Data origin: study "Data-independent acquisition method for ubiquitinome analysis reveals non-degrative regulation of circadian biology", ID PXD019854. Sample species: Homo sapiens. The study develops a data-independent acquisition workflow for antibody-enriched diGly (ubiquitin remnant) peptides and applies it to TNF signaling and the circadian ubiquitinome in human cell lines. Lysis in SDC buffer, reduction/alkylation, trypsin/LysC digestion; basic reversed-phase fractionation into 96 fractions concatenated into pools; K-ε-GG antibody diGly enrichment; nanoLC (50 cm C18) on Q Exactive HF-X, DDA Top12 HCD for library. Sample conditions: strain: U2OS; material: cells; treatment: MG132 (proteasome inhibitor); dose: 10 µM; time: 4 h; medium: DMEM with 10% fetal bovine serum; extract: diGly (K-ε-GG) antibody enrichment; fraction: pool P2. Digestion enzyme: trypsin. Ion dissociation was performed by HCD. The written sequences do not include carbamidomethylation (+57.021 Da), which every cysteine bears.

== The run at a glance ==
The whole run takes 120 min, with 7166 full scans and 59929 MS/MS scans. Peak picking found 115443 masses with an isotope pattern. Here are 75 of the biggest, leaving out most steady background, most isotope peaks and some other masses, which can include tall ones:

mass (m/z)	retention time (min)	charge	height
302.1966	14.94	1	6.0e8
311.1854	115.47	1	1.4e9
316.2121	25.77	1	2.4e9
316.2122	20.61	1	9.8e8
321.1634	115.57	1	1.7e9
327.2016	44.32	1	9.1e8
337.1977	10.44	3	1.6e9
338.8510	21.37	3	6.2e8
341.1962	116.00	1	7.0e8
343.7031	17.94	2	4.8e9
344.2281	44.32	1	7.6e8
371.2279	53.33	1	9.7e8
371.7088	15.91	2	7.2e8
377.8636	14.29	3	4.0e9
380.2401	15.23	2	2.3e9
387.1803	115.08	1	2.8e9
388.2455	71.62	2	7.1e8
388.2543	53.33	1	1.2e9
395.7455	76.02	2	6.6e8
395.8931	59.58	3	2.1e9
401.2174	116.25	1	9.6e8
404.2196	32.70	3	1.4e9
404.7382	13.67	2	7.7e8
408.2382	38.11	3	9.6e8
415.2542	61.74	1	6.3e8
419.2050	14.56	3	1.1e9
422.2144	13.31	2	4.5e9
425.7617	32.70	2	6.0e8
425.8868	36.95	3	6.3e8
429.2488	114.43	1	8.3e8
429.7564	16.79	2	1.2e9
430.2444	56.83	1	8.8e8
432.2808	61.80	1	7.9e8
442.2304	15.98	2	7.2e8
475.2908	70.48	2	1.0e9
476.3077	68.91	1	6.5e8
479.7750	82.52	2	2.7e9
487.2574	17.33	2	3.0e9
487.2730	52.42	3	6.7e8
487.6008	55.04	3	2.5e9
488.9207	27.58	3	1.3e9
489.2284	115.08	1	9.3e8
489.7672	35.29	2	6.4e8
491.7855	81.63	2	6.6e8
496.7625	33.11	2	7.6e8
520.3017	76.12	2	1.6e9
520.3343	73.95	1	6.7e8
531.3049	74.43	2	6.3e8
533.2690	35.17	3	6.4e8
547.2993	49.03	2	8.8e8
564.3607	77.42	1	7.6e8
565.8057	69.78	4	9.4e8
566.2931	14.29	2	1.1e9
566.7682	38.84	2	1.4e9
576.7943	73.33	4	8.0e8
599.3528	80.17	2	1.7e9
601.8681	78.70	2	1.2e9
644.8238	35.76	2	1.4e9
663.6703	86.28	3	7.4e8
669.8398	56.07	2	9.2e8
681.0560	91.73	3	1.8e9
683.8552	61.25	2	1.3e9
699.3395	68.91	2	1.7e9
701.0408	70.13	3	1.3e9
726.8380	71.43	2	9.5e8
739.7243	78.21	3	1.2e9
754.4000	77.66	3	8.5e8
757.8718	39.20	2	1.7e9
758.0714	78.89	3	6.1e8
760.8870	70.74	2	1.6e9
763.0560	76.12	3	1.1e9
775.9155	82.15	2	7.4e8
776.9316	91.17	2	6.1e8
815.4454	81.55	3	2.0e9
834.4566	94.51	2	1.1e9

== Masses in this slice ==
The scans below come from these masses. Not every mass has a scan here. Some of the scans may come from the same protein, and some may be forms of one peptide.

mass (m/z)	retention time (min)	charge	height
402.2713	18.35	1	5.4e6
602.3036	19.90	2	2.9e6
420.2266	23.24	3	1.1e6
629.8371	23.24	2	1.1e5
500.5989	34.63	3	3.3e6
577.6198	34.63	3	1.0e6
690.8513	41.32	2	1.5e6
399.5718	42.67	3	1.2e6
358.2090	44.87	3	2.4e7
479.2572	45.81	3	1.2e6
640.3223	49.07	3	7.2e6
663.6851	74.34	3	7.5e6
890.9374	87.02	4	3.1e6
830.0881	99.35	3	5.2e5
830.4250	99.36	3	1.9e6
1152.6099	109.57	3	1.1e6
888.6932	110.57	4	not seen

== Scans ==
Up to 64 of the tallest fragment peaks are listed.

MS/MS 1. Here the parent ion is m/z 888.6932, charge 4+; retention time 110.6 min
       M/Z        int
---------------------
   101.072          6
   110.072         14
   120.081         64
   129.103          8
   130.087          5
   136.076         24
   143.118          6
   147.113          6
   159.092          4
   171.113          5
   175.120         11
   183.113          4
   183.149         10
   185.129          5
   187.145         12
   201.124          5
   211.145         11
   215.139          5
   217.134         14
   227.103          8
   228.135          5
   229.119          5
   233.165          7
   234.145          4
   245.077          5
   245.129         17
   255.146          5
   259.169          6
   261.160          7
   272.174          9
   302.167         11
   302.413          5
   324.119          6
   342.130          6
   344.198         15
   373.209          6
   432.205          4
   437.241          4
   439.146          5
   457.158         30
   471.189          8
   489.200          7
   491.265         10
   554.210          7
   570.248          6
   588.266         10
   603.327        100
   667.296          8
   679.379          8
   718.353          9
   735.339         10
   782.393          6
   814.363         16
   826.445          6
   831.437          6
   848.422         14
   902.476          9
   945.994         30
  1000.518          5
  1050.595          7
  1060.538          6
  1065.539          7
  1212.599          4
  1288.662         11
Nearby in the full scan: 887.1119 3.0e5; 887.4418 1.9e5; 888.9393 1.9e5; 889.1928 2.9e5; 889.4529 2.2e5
Interpreted peaks: 175.120 y1 | 272.174 y2 | 603.327 y5 | 302.167 y5++ | 718.353 y6 | 831.437 y7 | 902.476 y8 | 1065.539 y9 | 1212.599 y10 | 945.994 y15++ | 245.077 b2 | 342.130 b3 | 489.200 b4 | 588.266 b5 | 735.339 b6 | 848.422 b7 | 255.146 y2-NH3 | 245.129 y4-NH3++ | 324.119 b3-H2O | 471.189 b4-H2O | 183.149 int. IP-CO | 185.129 int. AL | 201.124 int. LD-CO | 211.145 int. IP | 227.103 int. PE | 229.119 int. LD | 233.165 int. FI-CO | 261.160 int. FI | 344.198 int. PFV | 437.241 int. PPIE | 457.158 int. PEDD | 491.265 int. PFVF | 554.210 int. PEDDP | 667.296 int. PEDDPL | 679.379 int. PPIEK(+114.04) | 826.445 int. PPIEK(+114.04)F | 120.081 immonium F | 136.076 immonium Y
Sequence: EDPFVFIPEDDPLFPPIEK(+114.04)FYALDPSFPR, 99%

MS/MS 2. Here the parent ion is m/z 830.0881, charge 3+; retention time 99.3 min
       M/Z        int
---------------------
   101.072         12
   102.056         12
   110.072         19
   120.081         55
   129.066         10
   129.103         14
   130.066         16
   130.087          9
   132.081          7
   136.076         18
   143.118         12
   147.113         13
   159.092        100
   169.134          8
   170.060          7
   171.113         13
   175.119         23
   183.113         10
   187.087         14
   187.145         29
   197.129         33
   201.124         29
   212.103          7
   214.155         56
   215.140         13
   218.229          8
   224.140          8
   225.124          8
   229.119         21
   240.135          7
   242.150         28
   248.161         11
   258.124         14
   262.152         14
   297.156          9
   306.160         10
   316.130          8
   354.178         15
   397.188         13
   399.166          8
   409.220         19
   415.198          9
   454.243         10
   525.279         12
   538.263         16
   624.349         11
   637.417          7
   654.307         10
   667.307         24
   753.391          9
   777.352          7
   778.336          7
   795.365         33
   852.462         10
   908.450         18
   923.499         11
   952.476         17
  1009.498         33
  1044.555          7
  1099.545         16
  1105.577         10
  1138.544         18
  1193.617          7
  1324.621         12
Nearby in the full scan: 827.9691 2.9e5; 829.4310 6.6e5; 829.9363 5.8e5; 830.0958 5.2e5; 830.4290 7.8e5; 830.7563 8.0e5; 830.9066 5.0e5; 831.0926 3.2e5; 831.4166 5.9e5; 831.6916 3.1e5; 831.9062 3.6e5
Interpreted peaks: 175.119 y1 | 262.152 y2 | 409.220 y3 | 538.263 y4 | 667.307 y5 | 795.365 y6 | 908.450 y7 | 1009.498 y8 | 1138.544 y9 | 1324.621 y10 | 242.150 b2 | 777.352 y6-H2O | 778.336 y6-NH3 | 654.307 y10-NH3++ | 224.140 b2-H2O | 225.124 b2-NH3 | 101.072 a1 | 214.155 a2 | 143.118 int. AV-CO | 171.113 int. AV | 187.145 int. TL-CO | 197.129 int. TL-H2O | 201.124 int. VE-CO | 212.103 int. PN | 215.140 int. TL | 229.119 int. VE | 258.124 int. AW | 316.130 int. WE | 454.243 int. PNK(+114.04) | 525.279 int. PNK(+114.04)A | 624.349 int. PNK(+114.04)AV | 753.391 int. PNK(+114.04)AVE | 102.056 immonium E | 120.081 immonium F | 159.092 immonium W
Sequence: QLPNK(+114.04)AVEVAWETLQEEFSR, 99%

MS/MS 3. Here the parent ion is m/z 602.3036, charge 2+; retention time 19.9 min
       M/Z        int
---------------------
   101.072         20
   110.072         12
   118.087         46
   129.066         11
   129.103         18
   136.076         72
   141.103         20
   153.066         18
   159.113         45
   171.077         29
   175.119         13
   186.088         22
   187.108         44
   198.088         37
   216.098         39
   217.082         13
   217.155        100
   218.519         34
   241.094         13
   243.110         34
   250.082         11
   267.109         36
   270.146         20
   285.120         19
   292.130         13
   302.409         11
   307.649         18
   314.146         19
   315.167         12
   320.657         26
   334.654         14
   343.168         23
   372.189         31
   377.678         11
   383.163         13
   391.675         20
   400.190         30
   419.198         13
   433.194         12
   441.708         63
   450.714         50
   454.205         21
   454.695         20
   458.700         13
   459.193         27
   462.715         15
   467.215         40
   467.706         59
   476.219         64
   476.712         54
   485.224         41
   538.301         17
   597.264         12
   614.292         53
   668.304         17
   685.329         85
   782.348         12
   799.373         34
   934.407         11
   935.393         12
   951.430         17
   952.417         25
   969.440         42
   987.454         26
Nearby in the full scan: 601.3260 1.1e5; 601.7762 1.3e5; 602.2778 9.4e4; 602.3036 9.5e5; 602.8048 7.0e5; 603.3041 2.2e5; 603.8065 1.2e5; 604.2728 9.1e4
Interpreted peaks: 118.087 y1 | 217.155 y2 | 372.189 b2 | 614.292 b4 | 685.329 b5 | 343.168 b5++ | 799.373 b6 | 400.190 b6++ | 450.714 b7++ | 987.454 b8 | 597.264 b4-NH3 | 668.304 b5-NH3 | 334.654 b5-NH3++ | 782.348 b6-NH3 | 391.675 b6-NH3++ | 441.708 b7-H2O++ | 969.440 b8-H2O | 485.224 b8-H2O++ | 314.146 int. NQA | 101.072 immonium Q
Sequence: K(+114.04)ENQANTSVV, 99%

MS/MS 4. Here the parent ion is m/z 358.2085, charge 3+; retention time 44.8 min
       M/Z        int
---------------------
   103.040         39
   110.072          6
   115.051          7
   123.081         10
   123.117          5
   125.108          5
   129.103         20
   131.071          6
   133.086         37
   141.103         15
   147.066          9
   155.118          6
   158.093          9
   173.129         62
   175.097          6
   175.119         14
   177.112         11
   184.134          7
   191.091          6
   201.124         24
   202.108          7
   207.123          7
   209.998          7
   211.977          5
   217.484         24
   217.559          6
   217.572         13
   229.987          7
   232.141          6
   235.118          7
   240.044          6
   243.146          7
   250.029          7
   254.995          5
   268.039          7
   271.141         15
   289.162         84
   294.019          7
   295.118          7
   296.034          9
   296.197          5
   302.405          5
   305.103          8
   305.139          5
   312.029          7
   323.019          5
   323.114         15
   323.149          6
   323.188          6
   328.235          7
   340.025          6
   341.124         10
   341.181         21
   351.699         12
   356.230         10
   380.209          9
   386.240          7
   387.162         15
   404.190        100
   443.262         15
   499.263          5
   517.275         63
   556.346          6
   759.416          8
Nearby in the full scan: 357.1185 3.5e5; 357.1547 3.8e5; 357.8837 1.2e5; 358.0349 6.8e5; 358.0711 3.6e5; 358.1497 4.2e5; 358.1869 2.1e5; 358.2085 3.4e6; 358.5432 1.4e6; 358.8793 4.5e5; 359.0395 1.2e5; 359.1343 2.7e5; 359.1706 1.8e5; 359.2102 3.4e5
Interpreted peaks: no assignments
Sequence: no peptide assigned

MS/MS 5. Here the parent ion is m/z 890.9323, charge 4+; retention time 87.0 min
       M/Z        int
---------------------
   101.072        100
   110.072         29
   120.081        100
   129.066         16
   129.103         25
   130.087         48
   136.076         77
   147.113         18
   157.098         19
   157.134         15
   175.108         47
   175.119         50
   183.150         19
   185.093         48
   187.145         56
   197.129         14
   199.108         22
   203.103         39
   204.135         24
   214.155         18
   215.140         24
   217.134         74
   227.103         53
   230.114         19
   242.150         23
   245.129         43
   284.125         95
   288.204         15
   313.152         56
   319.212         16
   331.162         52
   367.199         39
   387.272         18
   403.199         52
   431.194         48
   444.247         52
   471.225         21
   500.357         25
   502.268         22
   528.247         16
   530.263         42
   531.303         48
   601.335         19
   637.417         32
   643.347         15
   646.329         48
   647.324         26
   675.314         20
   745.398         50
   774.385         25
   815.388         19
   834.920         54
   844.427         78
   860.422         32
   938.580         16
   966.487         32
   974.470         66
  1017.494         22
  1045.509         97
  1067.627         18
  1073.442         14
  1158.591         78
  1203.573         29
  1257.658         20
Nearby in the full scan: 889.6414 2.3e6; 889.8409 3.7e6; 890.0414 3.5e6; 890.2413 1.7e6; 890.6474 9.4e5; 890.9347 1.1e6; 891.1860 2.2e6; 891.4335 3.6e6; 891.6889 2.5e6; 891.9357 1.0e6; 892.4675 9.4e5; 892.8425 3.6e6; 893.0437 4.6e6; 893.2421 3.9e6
Interpreted peaks: 175.119 y1 | 531.303 y3 | 646.329 y4 | 745.398 y5 | 860.422 y6 | 974.470 y7 | 1045.509 y8 | 1158.591 y9 | 1257.658 y10 | 844.427 y14++ | 966.487 y16++ | 203.103 b2 | 331.162 b3 | 444.247 b4 | 815.388 b14++ | 185.093 b2-H2O | 313.152 b3-H2O | 175.108 a2 | 197.129 int. VP | 199.108 int. PE-CO | 214.155 int. QL-CO | 217.134 int. PF-CO | 227.103 int. PE | 230.114 int. TQ | 242.150 int. QL | 245.129 int. PF | 284.125 int. PEG | 431.194 int. FPEG | 471.225 int. PFPE | 528.247 int. PFPEG | 530.263 int. PEGFV | 643.347 int. PEGFVI | 675.314 int. PFPEGF | 101.072 immonium Q | 110.072 immonium H | 120.081 immonium F
Sequence: TTQLIEM(+15.99)LHADM(+15.99)NVPFPEGFVIANDVDNK(+114.04)R, 90%

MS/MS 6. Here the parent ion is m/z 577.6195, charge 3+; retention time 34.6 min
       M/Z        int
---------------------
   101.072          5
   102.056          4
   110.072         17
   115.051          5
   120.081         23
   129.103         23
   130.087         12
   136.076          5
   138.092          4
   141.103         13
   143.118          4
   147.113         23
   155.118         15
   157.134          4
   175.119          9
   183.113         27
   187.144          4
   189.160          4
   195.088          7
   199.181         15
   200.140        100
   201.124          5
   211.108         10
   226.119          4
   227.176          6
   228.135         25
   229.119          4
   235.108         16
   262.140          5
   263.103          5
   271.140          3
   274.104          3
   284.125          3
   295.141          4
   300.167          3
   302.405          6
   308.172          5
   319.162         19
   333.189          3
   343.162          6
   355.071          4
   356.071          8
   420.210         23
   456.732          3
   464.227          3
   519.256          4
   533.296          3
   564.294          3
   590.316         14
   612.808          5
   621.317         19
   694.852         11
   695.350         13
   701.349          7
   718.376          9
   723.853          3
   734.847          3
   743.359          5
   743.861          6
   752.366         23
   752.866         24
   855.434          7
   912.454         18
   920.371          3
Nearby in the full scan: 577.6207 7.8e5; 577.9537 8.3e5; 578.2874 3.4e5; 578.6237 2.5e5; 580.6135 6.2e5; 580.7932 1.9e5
Interpreted peaks: 147.113 y1 | 262.140 y2 | 319.162 y3 | 420.210 y4 | 533.296 y5 | 590.316 y6 | 718.376 y7 | 855.434 y8 | 912.454 y9 | 456.732 y9++ | 621.317 y11++ | 694.852 y12++ | 752.366 y13++ | 228.135 b2 | 343.162 b3 | 129.103 y1-H2O | 130.087 y1-NH3 | 701.349 y7-NH3 | 612.808 y11-NH3++ | 743.359 y13-H2O++ | 211.108 b2-NH3 | 200.140 a2 | 195.088 int. GH | 201.124 int. LD-CO | 229.119 int. LD | 235.108 int. FS | 263.103 int. DF | 274.104 int. TGD | 300.167 int. K(+114.04)G | 101.072 immonium Q | 110.072 immonium H | 120.081 immonium F | 695.350 y12++ 13C | 743.861 y13-H2O++ 13C | 752.866 y13++ 13C
Sequence: NLDFSK(+114.04)GHQGITGDK, 99%

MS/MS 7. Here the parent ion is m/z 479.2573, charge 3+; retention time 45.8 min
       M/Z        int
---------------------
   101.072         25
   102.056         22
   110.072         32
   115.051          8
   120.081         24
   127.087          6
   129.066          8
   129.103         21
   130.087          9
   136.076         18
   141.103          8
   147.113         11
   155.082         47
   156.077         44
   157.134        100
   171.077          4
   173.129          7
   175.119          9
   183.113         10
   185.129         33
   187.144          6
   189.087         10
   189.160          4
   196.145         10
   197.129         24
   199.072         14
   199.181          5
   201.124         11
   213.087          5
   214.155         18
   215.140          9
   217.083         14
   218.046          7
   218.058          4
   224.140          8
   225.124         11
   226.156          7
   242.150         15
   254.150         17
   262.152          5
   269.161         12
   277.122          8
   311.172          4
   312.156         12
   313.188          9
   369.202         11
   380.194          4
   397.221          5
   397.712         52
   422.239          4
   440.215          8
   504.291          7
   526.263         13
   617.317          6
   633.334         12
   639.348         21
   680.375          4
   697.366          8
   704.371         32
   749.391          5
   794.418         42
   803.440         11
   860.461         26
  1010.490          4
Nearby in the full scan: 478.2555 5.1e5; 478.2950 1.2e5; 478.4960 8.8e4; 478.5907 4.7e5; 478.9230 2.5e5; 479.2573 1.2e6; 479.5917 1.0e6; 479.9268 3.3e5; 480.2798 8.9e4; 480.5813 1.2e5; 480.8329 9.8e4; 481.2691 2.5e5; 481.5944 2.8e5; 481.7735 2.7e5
Interpreted peaks: 156.077 y1 | 269.161 y2 | 697.366 y5 | 794.418 y6 | 397.712 y6++ | 1010.490 y8 | 185.129 b2 | 313.188 b3 | 380.194 y3-H2O | 617.317 y10-H2O++ | 157.134 a2 | 397.221 int. PGK(+114.04) | 526.263 int. EPGK(+114.04) | 639.348 int. PGK(+114.04)EI | 101.072 immonium Q | 102.056 immonium E | 110.072 immonium H
Sequence: ALQLSEPGK(+114.04)EIH, 99%

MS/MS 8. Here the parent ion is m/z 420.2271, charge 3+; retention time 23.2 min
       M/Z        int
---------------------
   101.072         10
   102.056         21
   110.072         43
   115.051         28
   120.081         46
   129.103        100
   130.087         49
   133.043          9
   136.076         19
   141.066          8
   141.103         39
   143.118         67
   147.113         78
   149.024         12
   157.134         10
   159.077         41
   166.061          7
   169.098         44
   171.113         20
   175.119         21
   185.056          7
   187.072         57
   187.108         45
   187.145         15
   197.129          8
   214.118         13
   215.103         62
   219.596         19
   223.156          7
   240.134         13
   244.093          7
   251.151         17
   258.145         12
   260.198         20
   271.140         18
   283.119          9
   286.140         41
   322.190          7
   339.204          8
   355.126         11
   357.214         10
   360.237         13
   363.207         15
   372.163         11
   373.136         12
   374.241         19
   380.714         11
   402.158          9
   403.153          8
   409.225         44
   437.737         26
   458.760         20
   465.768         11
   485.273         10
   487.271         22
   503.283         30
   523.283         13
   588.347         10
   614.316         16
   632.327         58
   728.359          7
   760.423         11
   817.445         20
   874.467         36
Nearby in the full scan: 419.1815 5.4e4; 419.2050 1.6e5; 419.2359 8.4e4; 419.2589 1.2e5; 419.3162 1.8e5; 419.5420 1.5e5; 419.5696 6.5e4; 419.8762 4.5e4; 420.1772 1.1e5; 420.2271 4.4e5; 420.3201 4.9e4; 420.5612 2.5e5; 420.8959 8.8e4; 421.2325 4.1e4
Interpreted peaks: 147.113 y1 | 260.198 y2 | 374.241 y3 | 503.283 y4 | 632.327 y5 | 874.467 y6 | 437.737 y6++ | 487.271 y7++ | 215.103 b2 | 286.140 b3 | 129.103 y1-H2O | 130.087 y1-NH3 | 357.214 y3-NH3 | 485.273 y4-H2O | 614.316 y5-H2O | 187.108 a2 | 258.145 a3 | 355.126 int. EEN-H2O | 373.136 int. EEN | 102.056 immonium E
Sequence: VDAVK(+114.04)EENLK, 99%

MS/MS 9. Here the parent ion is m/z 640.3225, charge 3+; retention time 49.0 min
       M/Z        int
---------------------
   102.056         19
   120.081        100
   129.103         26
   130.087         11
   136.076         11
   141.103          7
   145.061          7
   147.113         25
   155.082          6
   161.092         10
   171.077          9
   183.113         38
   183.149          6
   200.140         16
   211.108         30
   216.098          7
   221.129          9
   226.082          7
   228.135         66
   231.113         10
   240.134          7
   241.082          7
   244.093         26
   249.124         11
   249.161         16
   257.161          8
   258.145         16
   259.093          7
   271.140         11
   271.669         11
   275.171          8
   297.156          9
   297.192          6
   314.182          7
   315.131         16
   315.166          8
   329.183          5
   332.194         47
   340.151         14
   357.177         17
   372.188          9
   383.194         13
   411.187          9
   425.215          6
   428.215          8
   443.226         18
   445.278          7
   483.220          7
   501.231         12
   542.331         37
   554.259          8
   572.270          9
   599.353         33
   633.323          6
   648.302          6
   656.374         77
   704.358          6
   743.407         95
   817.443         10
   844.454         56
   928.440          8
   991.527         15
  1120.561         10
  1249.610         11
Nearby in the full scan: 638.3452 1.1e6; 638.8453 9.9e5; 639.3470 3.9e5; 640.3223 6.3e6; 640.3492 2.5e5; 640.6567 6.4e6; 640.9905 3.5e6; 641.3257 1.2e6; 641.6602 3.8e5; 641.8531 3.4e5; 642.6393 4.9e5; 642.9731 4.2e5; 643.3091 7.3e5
Interpreted peaks: 147.113 y1 | 275.171 y2 | 332.194 y3 | 445.278 y4 | 542.331 y5 | 271.669 y5++ | 599.353 y6 | 656.374 y7 | 743.407 y8 | 844.454 y9 | 991.527 y10 | 1120.561 y11 | 1249.610 y12 | 228.135 b2 | 357.177 b3 | 428.215 b4 | 928.440 b7 | 129.103 y1-H2O | 130.087 y1-NH3 | 257.161 y2-H2O | 258.145 y2-NH3 | 314.182 y3-H2O | 315.166 y3-NH3 | 211.108 b2-NH3 | 340.151 b3-NH3 | 411.187 b4-NH3 | 200.140 a2 | 329.183 a3 | 145.061 int. SG | 155.082 int. GP | 216.098 int. NE-CO | 221.129 int. FT-CO | 226.082 int. NE-H2O | 231.113 int. FT-H2O | 241.082 int. EE-H2O | 244.093 int. NE | 249.124 int. FT | 259.093 int. EE | 315.131 int. NEA | 372.188 int. K(+114.04)E | 425.215 int. EAK(+114.04)-H2O | 443.226 int. EAK(+114.04) | 483.220 int. K(+114.04)EE-H2O | 501.231 int. K(+114.04)EE | 572.270 int. EAK(+114.04)E | 648.302 int. K(+114.04)EEF | 102.056 immonium E | 120.081 immonium F
Sequence: LNEAK(+114.04)EEFTSGGPLGQK, 99%

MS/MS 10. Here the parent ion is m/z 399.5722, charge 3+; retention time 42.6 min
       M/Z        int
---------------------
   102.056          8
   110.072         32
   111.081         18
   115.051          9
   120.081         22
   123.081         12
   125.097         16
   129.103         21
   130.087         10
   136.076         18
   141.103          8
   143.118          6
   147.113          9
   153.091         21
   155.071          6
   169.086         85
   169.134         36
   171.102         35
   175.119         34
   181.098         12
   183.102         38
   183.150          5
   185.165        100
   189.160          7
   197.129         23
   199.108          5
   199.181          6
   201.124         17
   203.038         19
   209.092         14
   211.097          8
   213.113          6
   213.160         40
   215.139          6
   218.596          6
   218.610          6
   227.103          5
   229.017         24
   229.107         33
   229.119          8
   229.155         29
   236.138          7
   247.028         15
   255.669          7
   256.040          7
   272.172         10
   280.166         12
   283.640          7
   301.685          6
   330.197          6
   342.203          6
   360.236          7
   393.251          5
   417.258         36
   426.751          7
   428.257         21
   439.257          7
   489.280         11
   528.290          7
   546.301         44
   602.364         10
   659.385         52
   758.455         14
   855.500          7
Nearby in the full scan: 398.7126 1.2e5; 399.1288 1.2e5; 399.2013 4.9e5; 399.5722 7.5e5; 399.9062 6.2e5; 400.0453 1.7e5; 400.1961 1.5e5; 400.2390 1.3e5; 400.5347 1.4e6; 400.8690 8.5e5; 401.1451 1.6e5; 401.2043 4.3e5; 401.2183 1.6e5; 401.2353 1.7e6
Interpreted peaks: 175.119 y1 | 417.258 y2 | 546.301 y3 | 659.385 y4 | 330.197 y4++ | 758.455 y5 | 855.500 y6 | 428.257 y6++ | 213.160 b2 | 342.203 b3 | 439.257 b4 | 528.290 y3-H2O | 185.165 a2 | 102.056 immonium E
Sequence: LVEPVLEK(+114.04)R, 99%

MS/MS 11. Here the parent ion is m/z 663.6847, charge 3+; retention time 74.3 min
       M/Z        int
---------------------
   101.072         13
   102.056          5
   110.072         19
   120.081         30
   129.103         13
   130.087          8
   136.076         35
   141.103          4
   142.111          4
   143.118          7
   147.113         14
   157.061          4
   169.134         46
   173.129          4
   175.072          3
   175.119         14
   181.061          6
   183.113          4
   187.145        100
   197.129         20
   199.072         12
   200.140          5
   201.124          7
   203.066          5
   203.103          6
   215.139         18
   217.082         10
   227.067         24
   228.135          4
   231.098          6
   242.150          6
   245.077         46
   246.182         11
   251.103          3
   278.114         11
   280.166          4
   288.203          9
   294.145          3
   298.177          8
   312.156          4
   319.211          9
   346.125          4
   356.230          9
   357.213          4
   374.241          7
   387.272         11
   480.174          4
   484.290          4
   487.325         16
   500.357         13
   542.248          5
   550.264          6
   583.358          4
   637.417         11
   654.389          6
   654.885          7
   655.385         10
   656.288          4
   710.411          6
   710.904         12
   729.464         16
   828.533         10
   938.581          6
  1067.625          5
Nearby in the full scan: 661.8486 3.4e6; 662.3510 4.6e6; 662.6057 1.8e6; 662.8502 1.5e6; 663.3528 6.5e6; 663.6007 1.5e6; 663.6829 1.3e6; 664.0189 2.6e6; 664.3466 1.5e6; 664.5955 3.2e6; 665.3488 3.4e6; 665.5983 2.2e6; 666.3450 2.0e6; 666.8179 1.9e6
Interpreted peaks: 147.113 y1 | 246.182 y2 | 374.241 y3 | 487.325 y4 | 729.464 y5 | 828.533 y6 | 245.077 b2 | 129.103 y1-H2O | 130.087 y1-NH3 | 356.230 y3-H2O | 357.213 y3-NH3 | 227.067 b2-H2O | 102.056 a1 | 217.082 a2 | 280.166 int. PVT-H2O | 298.177 int. PVT | 346.125 int. TED | 484.290 int. K(+114.04)LQ | 542.248 int. PVTED | 583.358 int. VK(+114.04)LQ | 656.288 int. PVTEDN | 101.072 immonium Q | 120.081 immonium F
Sequence: EDLPVTEDNFVK(+114.04)LQVK via the M+1 peak, 90%

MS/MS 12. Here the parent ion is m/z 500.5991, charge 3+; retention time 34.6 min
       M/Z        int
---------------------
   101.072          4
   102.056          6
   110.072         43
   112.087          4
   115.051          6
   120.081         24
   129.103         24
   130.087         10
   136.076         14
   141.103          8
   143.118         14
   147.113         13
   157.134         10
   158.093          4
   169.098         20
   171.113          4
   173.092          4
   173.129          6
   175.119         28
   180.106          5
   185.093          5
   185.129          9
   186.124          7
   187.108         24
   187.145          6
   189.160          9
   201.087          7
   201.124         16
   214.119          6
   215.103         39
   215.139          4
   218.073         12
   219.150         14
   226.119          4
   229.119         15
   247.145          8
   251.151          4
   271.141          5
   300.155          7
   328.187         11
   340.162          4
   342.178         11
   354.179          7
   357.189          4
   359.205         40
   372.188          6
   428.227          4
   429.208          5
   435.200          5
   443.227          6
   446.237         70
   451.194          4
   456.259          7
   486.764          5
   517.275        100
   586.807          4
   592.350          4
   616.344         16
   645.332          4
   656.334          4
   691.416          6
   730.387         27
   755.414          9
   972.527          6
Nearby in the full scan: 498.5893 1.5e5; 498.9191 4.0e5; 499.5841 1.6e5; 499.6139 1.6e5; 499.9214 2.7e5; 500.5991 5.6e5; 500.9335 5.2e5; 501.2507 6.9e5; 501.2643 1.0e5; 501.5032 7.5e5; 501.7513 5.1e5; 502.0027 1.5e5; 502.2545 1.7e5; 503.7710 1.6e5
Interpreted peaks: 175.119 y1 | 359.205 y3 | 180.106 y3++ | 446.237 y4 | 517.275 y5 | 616.344 y6 | 730.387 y7 | 972.527 y8 | 486.764 y8++ | 586.807 y10++ | 215.103 b2 | 328.187 b3 | 158.093 y1-NH3 | 342.178 y3-NH3 | 428.227 y4-H2O | 429.208 y4-NH3 | 187.108 a2 | 143.118 int. VA-CO | 157.134 int. LA-CO | 171.113 int. VA | 173.092 int. AE-CO | 185.093 int. SP | 185.129 int. LA | 186.124 int. NV-CO | 201.087 int. AE | 201.124 int. DL-CO | 214.119 int. NV | 229.119 int. DL | 300.155 int. DLA | 354.179 int. EK(+114.04)-H2O | 357.189 int. K(+114.04)N | 372.188 int. EK(+114.04) | 443.227 int. AEK(+114.04) | 456.259 int. K(+114.04)NV | 102.056 immonium E | 112.087 immonium R-NH3
Sequence: VDLAEK(+114.04)NVASPSR, 99%

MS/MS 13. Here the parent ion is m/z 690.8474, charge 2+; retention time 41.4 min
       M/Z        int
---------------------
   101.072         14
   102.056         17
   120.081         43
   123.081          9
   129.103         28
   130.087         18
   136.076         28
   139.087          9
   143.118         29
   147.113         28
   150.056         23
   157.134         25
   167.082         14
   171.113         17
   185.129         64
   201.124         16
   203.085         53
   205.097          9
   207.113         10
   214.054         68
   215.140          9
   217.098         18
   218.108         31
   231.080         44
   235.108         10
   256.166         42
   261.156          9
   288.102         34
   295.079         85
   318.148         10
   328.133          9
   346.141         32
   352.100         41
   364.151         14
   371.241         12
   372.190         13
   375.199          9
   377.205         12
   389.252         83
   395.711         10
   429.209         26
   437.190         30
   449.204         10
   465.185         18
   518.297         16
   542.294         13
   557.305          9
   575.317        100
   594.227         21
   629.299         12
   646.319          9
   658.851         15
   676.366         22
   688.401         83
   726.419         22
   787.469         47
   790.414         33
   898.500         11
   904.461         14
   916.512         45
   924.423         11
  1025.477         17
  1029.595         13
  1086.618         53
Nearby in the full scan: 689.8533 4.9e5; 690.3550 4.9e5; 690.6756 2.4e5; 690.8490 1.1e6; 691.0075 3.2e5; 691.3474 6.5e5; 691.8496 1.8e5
Interpreted peaks: 147.113 y1 | 389.252 y2 | 518.297 y3 | 575.317 y4 | 688.401 y5 | 787.469 y6 | 916.512 y7 | 1029.595 y8 | 1086.618 y9 | 295.079 b2 | 352.100 b3 | 465.185 b4 | 594.227 b5 | 129.103 y1-H2O | 130.087 y1-NH3 | 371.241 y2-H2O | 557.305 y4-H2O | 898.500 y7-H2O | 231.080 b2-CH4SO | 288.102 b3-CH4SO | 629.299 b6-CH4SO | 437.190 a4 | 658.851 prec-CH4SO++ | 318.148 int. M(+15.99)GL | 429.209 int. GEK(+114.04) | 542.294 int. LGEK(+114.04) | 102.056 immonium E
Sequence: M(+15.99)M(+15.99)GLEVLGEK(+114.04)K, 99%

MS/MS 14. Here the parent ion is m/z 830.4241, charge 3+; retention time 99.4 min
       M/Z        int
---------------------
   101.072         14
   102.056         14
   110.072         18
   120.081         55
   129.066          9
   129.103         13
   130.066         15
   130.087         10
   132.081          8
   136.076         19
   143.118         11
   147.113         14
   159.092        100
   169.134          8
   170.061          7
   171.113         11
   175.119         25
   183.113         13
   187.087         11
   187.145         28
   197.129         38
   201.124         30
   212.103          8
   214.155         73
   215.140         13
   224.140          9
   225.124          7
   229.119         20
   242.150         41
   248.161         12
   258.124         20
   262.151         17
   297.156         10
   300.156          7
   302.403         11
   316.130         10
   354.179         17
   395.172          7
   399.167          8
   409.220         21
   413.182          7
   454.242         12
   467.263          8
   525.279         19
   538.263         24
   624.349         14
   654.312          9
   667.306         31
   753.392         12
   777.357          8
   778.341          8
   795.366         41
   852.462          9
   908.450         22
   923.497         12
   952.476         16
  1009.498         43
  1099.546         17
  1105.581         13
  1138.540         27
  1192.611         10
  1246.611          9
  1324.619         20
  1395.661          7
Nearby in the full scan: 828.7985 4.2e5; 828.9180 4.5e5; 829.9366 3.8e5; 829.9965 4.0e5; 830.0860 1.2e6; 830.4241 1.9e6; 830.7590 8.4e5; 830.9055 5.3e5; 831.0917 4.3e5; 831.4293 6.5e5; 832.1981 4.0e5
Interpreted peaks: 175.119 y1 | 262.151 y2 | 409.220 y3 | 538.263 y4 | 667.306 y5 | 795.366 y6 | 908.450 y7 | 1009.498 y8 | 1138.540 y9 | 1324.619 y10 | 1395.661 y11 | 242.150 b2 | 777.357 y6-H2O | 778.341 y6-NH3 | 224.140 b2-H2O | 225.124 b2-NH3 | 101.072 a1 | 214.155 a2 | 143.118 int. AV-CO | 171.113 int. AV | 187.145 int. TL-CO | 197.129 int. TL-H2O | 201.124 int. VE-CO | 212.103 int. PN | 215.140 int. TL | 229.119 int. VE | 258.124 int. AW | 300.156 int. AVE | 316.130 int. WE | 454.242 int. PNK(+114.04) | 525.279 int. PNK(+114.04)A | 624.349 int. PNK(+114.04)AV | 753.392 int. PNK(+114.04)AVE | 102.056 immonium E | 120.081 immonium F | 159.092 immonium W
Sequence: QLPNK(+114.04)AVEVAWETLQEEFSR via the M+1 peak, 98%

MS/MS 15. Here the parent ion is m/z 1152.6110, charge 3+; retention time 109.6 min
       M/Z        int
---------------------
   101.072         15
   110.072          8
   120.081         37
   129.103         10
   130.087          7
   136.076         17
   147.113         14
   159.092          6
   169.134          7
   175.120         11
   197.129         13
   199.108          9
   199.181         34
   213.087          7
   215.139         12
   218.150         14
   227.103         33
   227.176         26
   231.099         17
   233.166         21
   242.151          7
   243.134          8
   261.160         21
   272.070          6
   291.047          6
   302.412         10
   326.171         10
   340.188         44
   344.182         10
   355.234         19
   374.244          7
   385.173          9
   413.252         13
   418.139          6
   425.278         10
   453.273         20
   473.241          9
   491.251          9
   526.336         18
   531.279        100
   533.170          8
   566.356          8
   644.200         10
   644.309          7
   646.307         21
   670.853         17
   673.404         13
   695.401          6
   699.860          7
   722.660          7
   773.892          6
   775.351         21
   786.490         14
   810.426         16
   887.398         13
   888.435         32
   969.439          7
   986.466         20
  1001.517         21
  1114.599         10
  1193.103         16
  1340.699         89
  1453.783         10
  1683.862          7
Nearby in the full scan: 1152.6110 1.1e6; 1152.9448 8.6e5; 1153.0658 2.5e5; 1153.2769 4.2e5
Interpreted peaks: 147.113 y1 | 218.150 y2 | 531.279 y5 | 646.307 y6 | 775.351 y7 | 888.435 y8 | 1001.517 y9 | 1114.599 y10 | 1340.699 y12 | 670.853 y12++ | 1453.783 y13 | 1683.862 y15 | 227.176 b2 | 355.234 b3 | 644.309 b5 | 887.398 b7 | 986.466 b8 | 699.860 b11++ | 129.103 y1-H2O | 130.087 y1-NH3 | 969.439 b8-NH3 | 199.181 a2 | 197.129 int. IT-H2O | 199.108 int. PE-CO | 213.087 int. DP | 215.139 int. IT | 227.103 int. PE | 231.099 int. TE | 233.166 int. LF-CO | 242.151 int. IQ | 243.134 int. EI | 261.160 int. LF | 326.171 int. ITE-H2O | 340.188 int. EIP | 344.182 int. ITE | 374.244 int. LLF | 385.173 int. PSEA | 413.252 int. GK(+114.04)L | 418.139 int. QCE | 453.273 int. IPEL | 491.251 int. FITE | 526.336 int. GK(+114.04)LL | 533.170 int. CENE | 566.356 int. PELIL | 695.401 int. PELILE | 101.072 immonium Q | 120.081 immonium F
Sequence: LIQCENEVGK(+114.04)LLFITEIPELILEDPSEAK via the M+1 peak, 99%

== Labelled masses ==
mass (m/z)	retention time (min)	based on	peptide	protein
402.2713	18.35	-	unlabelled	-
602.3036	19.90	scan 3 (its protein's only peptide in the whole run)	K(+114.04)ENQANTSVV	SLC40A1 (rests on one peptide)
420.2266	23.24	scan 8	VDAVK(+114.04)EENLK	SCOC
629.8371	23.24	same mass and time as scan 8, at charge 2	VDAVK(+114.04)EENLK	SCOC
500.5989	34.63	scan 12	VDLAEK(+114.04)NVASPSR	OPA1
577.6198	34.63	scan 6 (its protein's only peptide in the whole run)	NLDFSK(+114.04)GHQGITGDK	SMG7 (rests on one peptide)
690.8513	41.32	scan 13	M(+15.99)M(+15.99)GLEVLGEK(+114.04)K	NSUN2
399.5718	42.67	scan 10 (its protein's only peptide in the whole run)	LVEPVLEK(+114.04)R	SVOPL (rests on one peptide)
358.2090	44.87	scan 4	unlabelled	-
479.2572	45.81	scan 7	ALQLSEPGK(+114.04)EIH	TMEM126A
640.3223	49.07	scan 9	LNEAK(+114.04)EEFTSGGPLGQK	PAFAH1B1
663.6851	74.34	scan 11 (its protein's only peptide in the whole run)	EDLPVTEDNFVK(+114.04)LQVK via the M+1 peak	CRYZL1 (rests on one peptide)
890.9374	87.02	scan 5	TTQLIEM(+15.99)LHADM(+15.99)NVPFPEGFVIANDVDNK(+114.04)R	NSUN2
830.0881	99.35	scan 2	QLPNK(+114.04)AVEVAWETLQEEFSR	OPA1
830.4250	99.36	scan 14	QLPNK(+114.04)AVEVAWETLQEEFSR via the M+1 peak	OPA1
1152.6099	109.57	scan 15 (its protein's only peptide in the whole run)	LIQCENEVGK(+114.04)LLFITEIPELILEDPSEAK via the M+1 peak	SMG7 (rests on one peptide)
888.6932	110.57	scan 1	EDPFVFIPEDDPLFPPIEK(+114.04)FYALDPSFPR	NSUN2

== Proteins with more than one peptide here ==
- Scans 1, 5 and 13: 3 peptides of RNA cytosine C(5)-methyltransferase NSUN2 (NSUN2, Q08J23). These scans cover residues 191-220, 517-545 and 701-711 of its 767 residues.
- Scans 2, 12 and 14: 2 peptides of Dynamin-like GTPase OPA1, mitochondrial (OPA1, O60313). These scans cover residues 469-481 and 664-683 of its 960 residues.
- Scans 6 and 15: 2 peptides of Nonsense-mediated mRNA decay factor SMG7 (SMG7, Q92540). These scans cover residues 433-447 and 473-501 of its 1137 residues.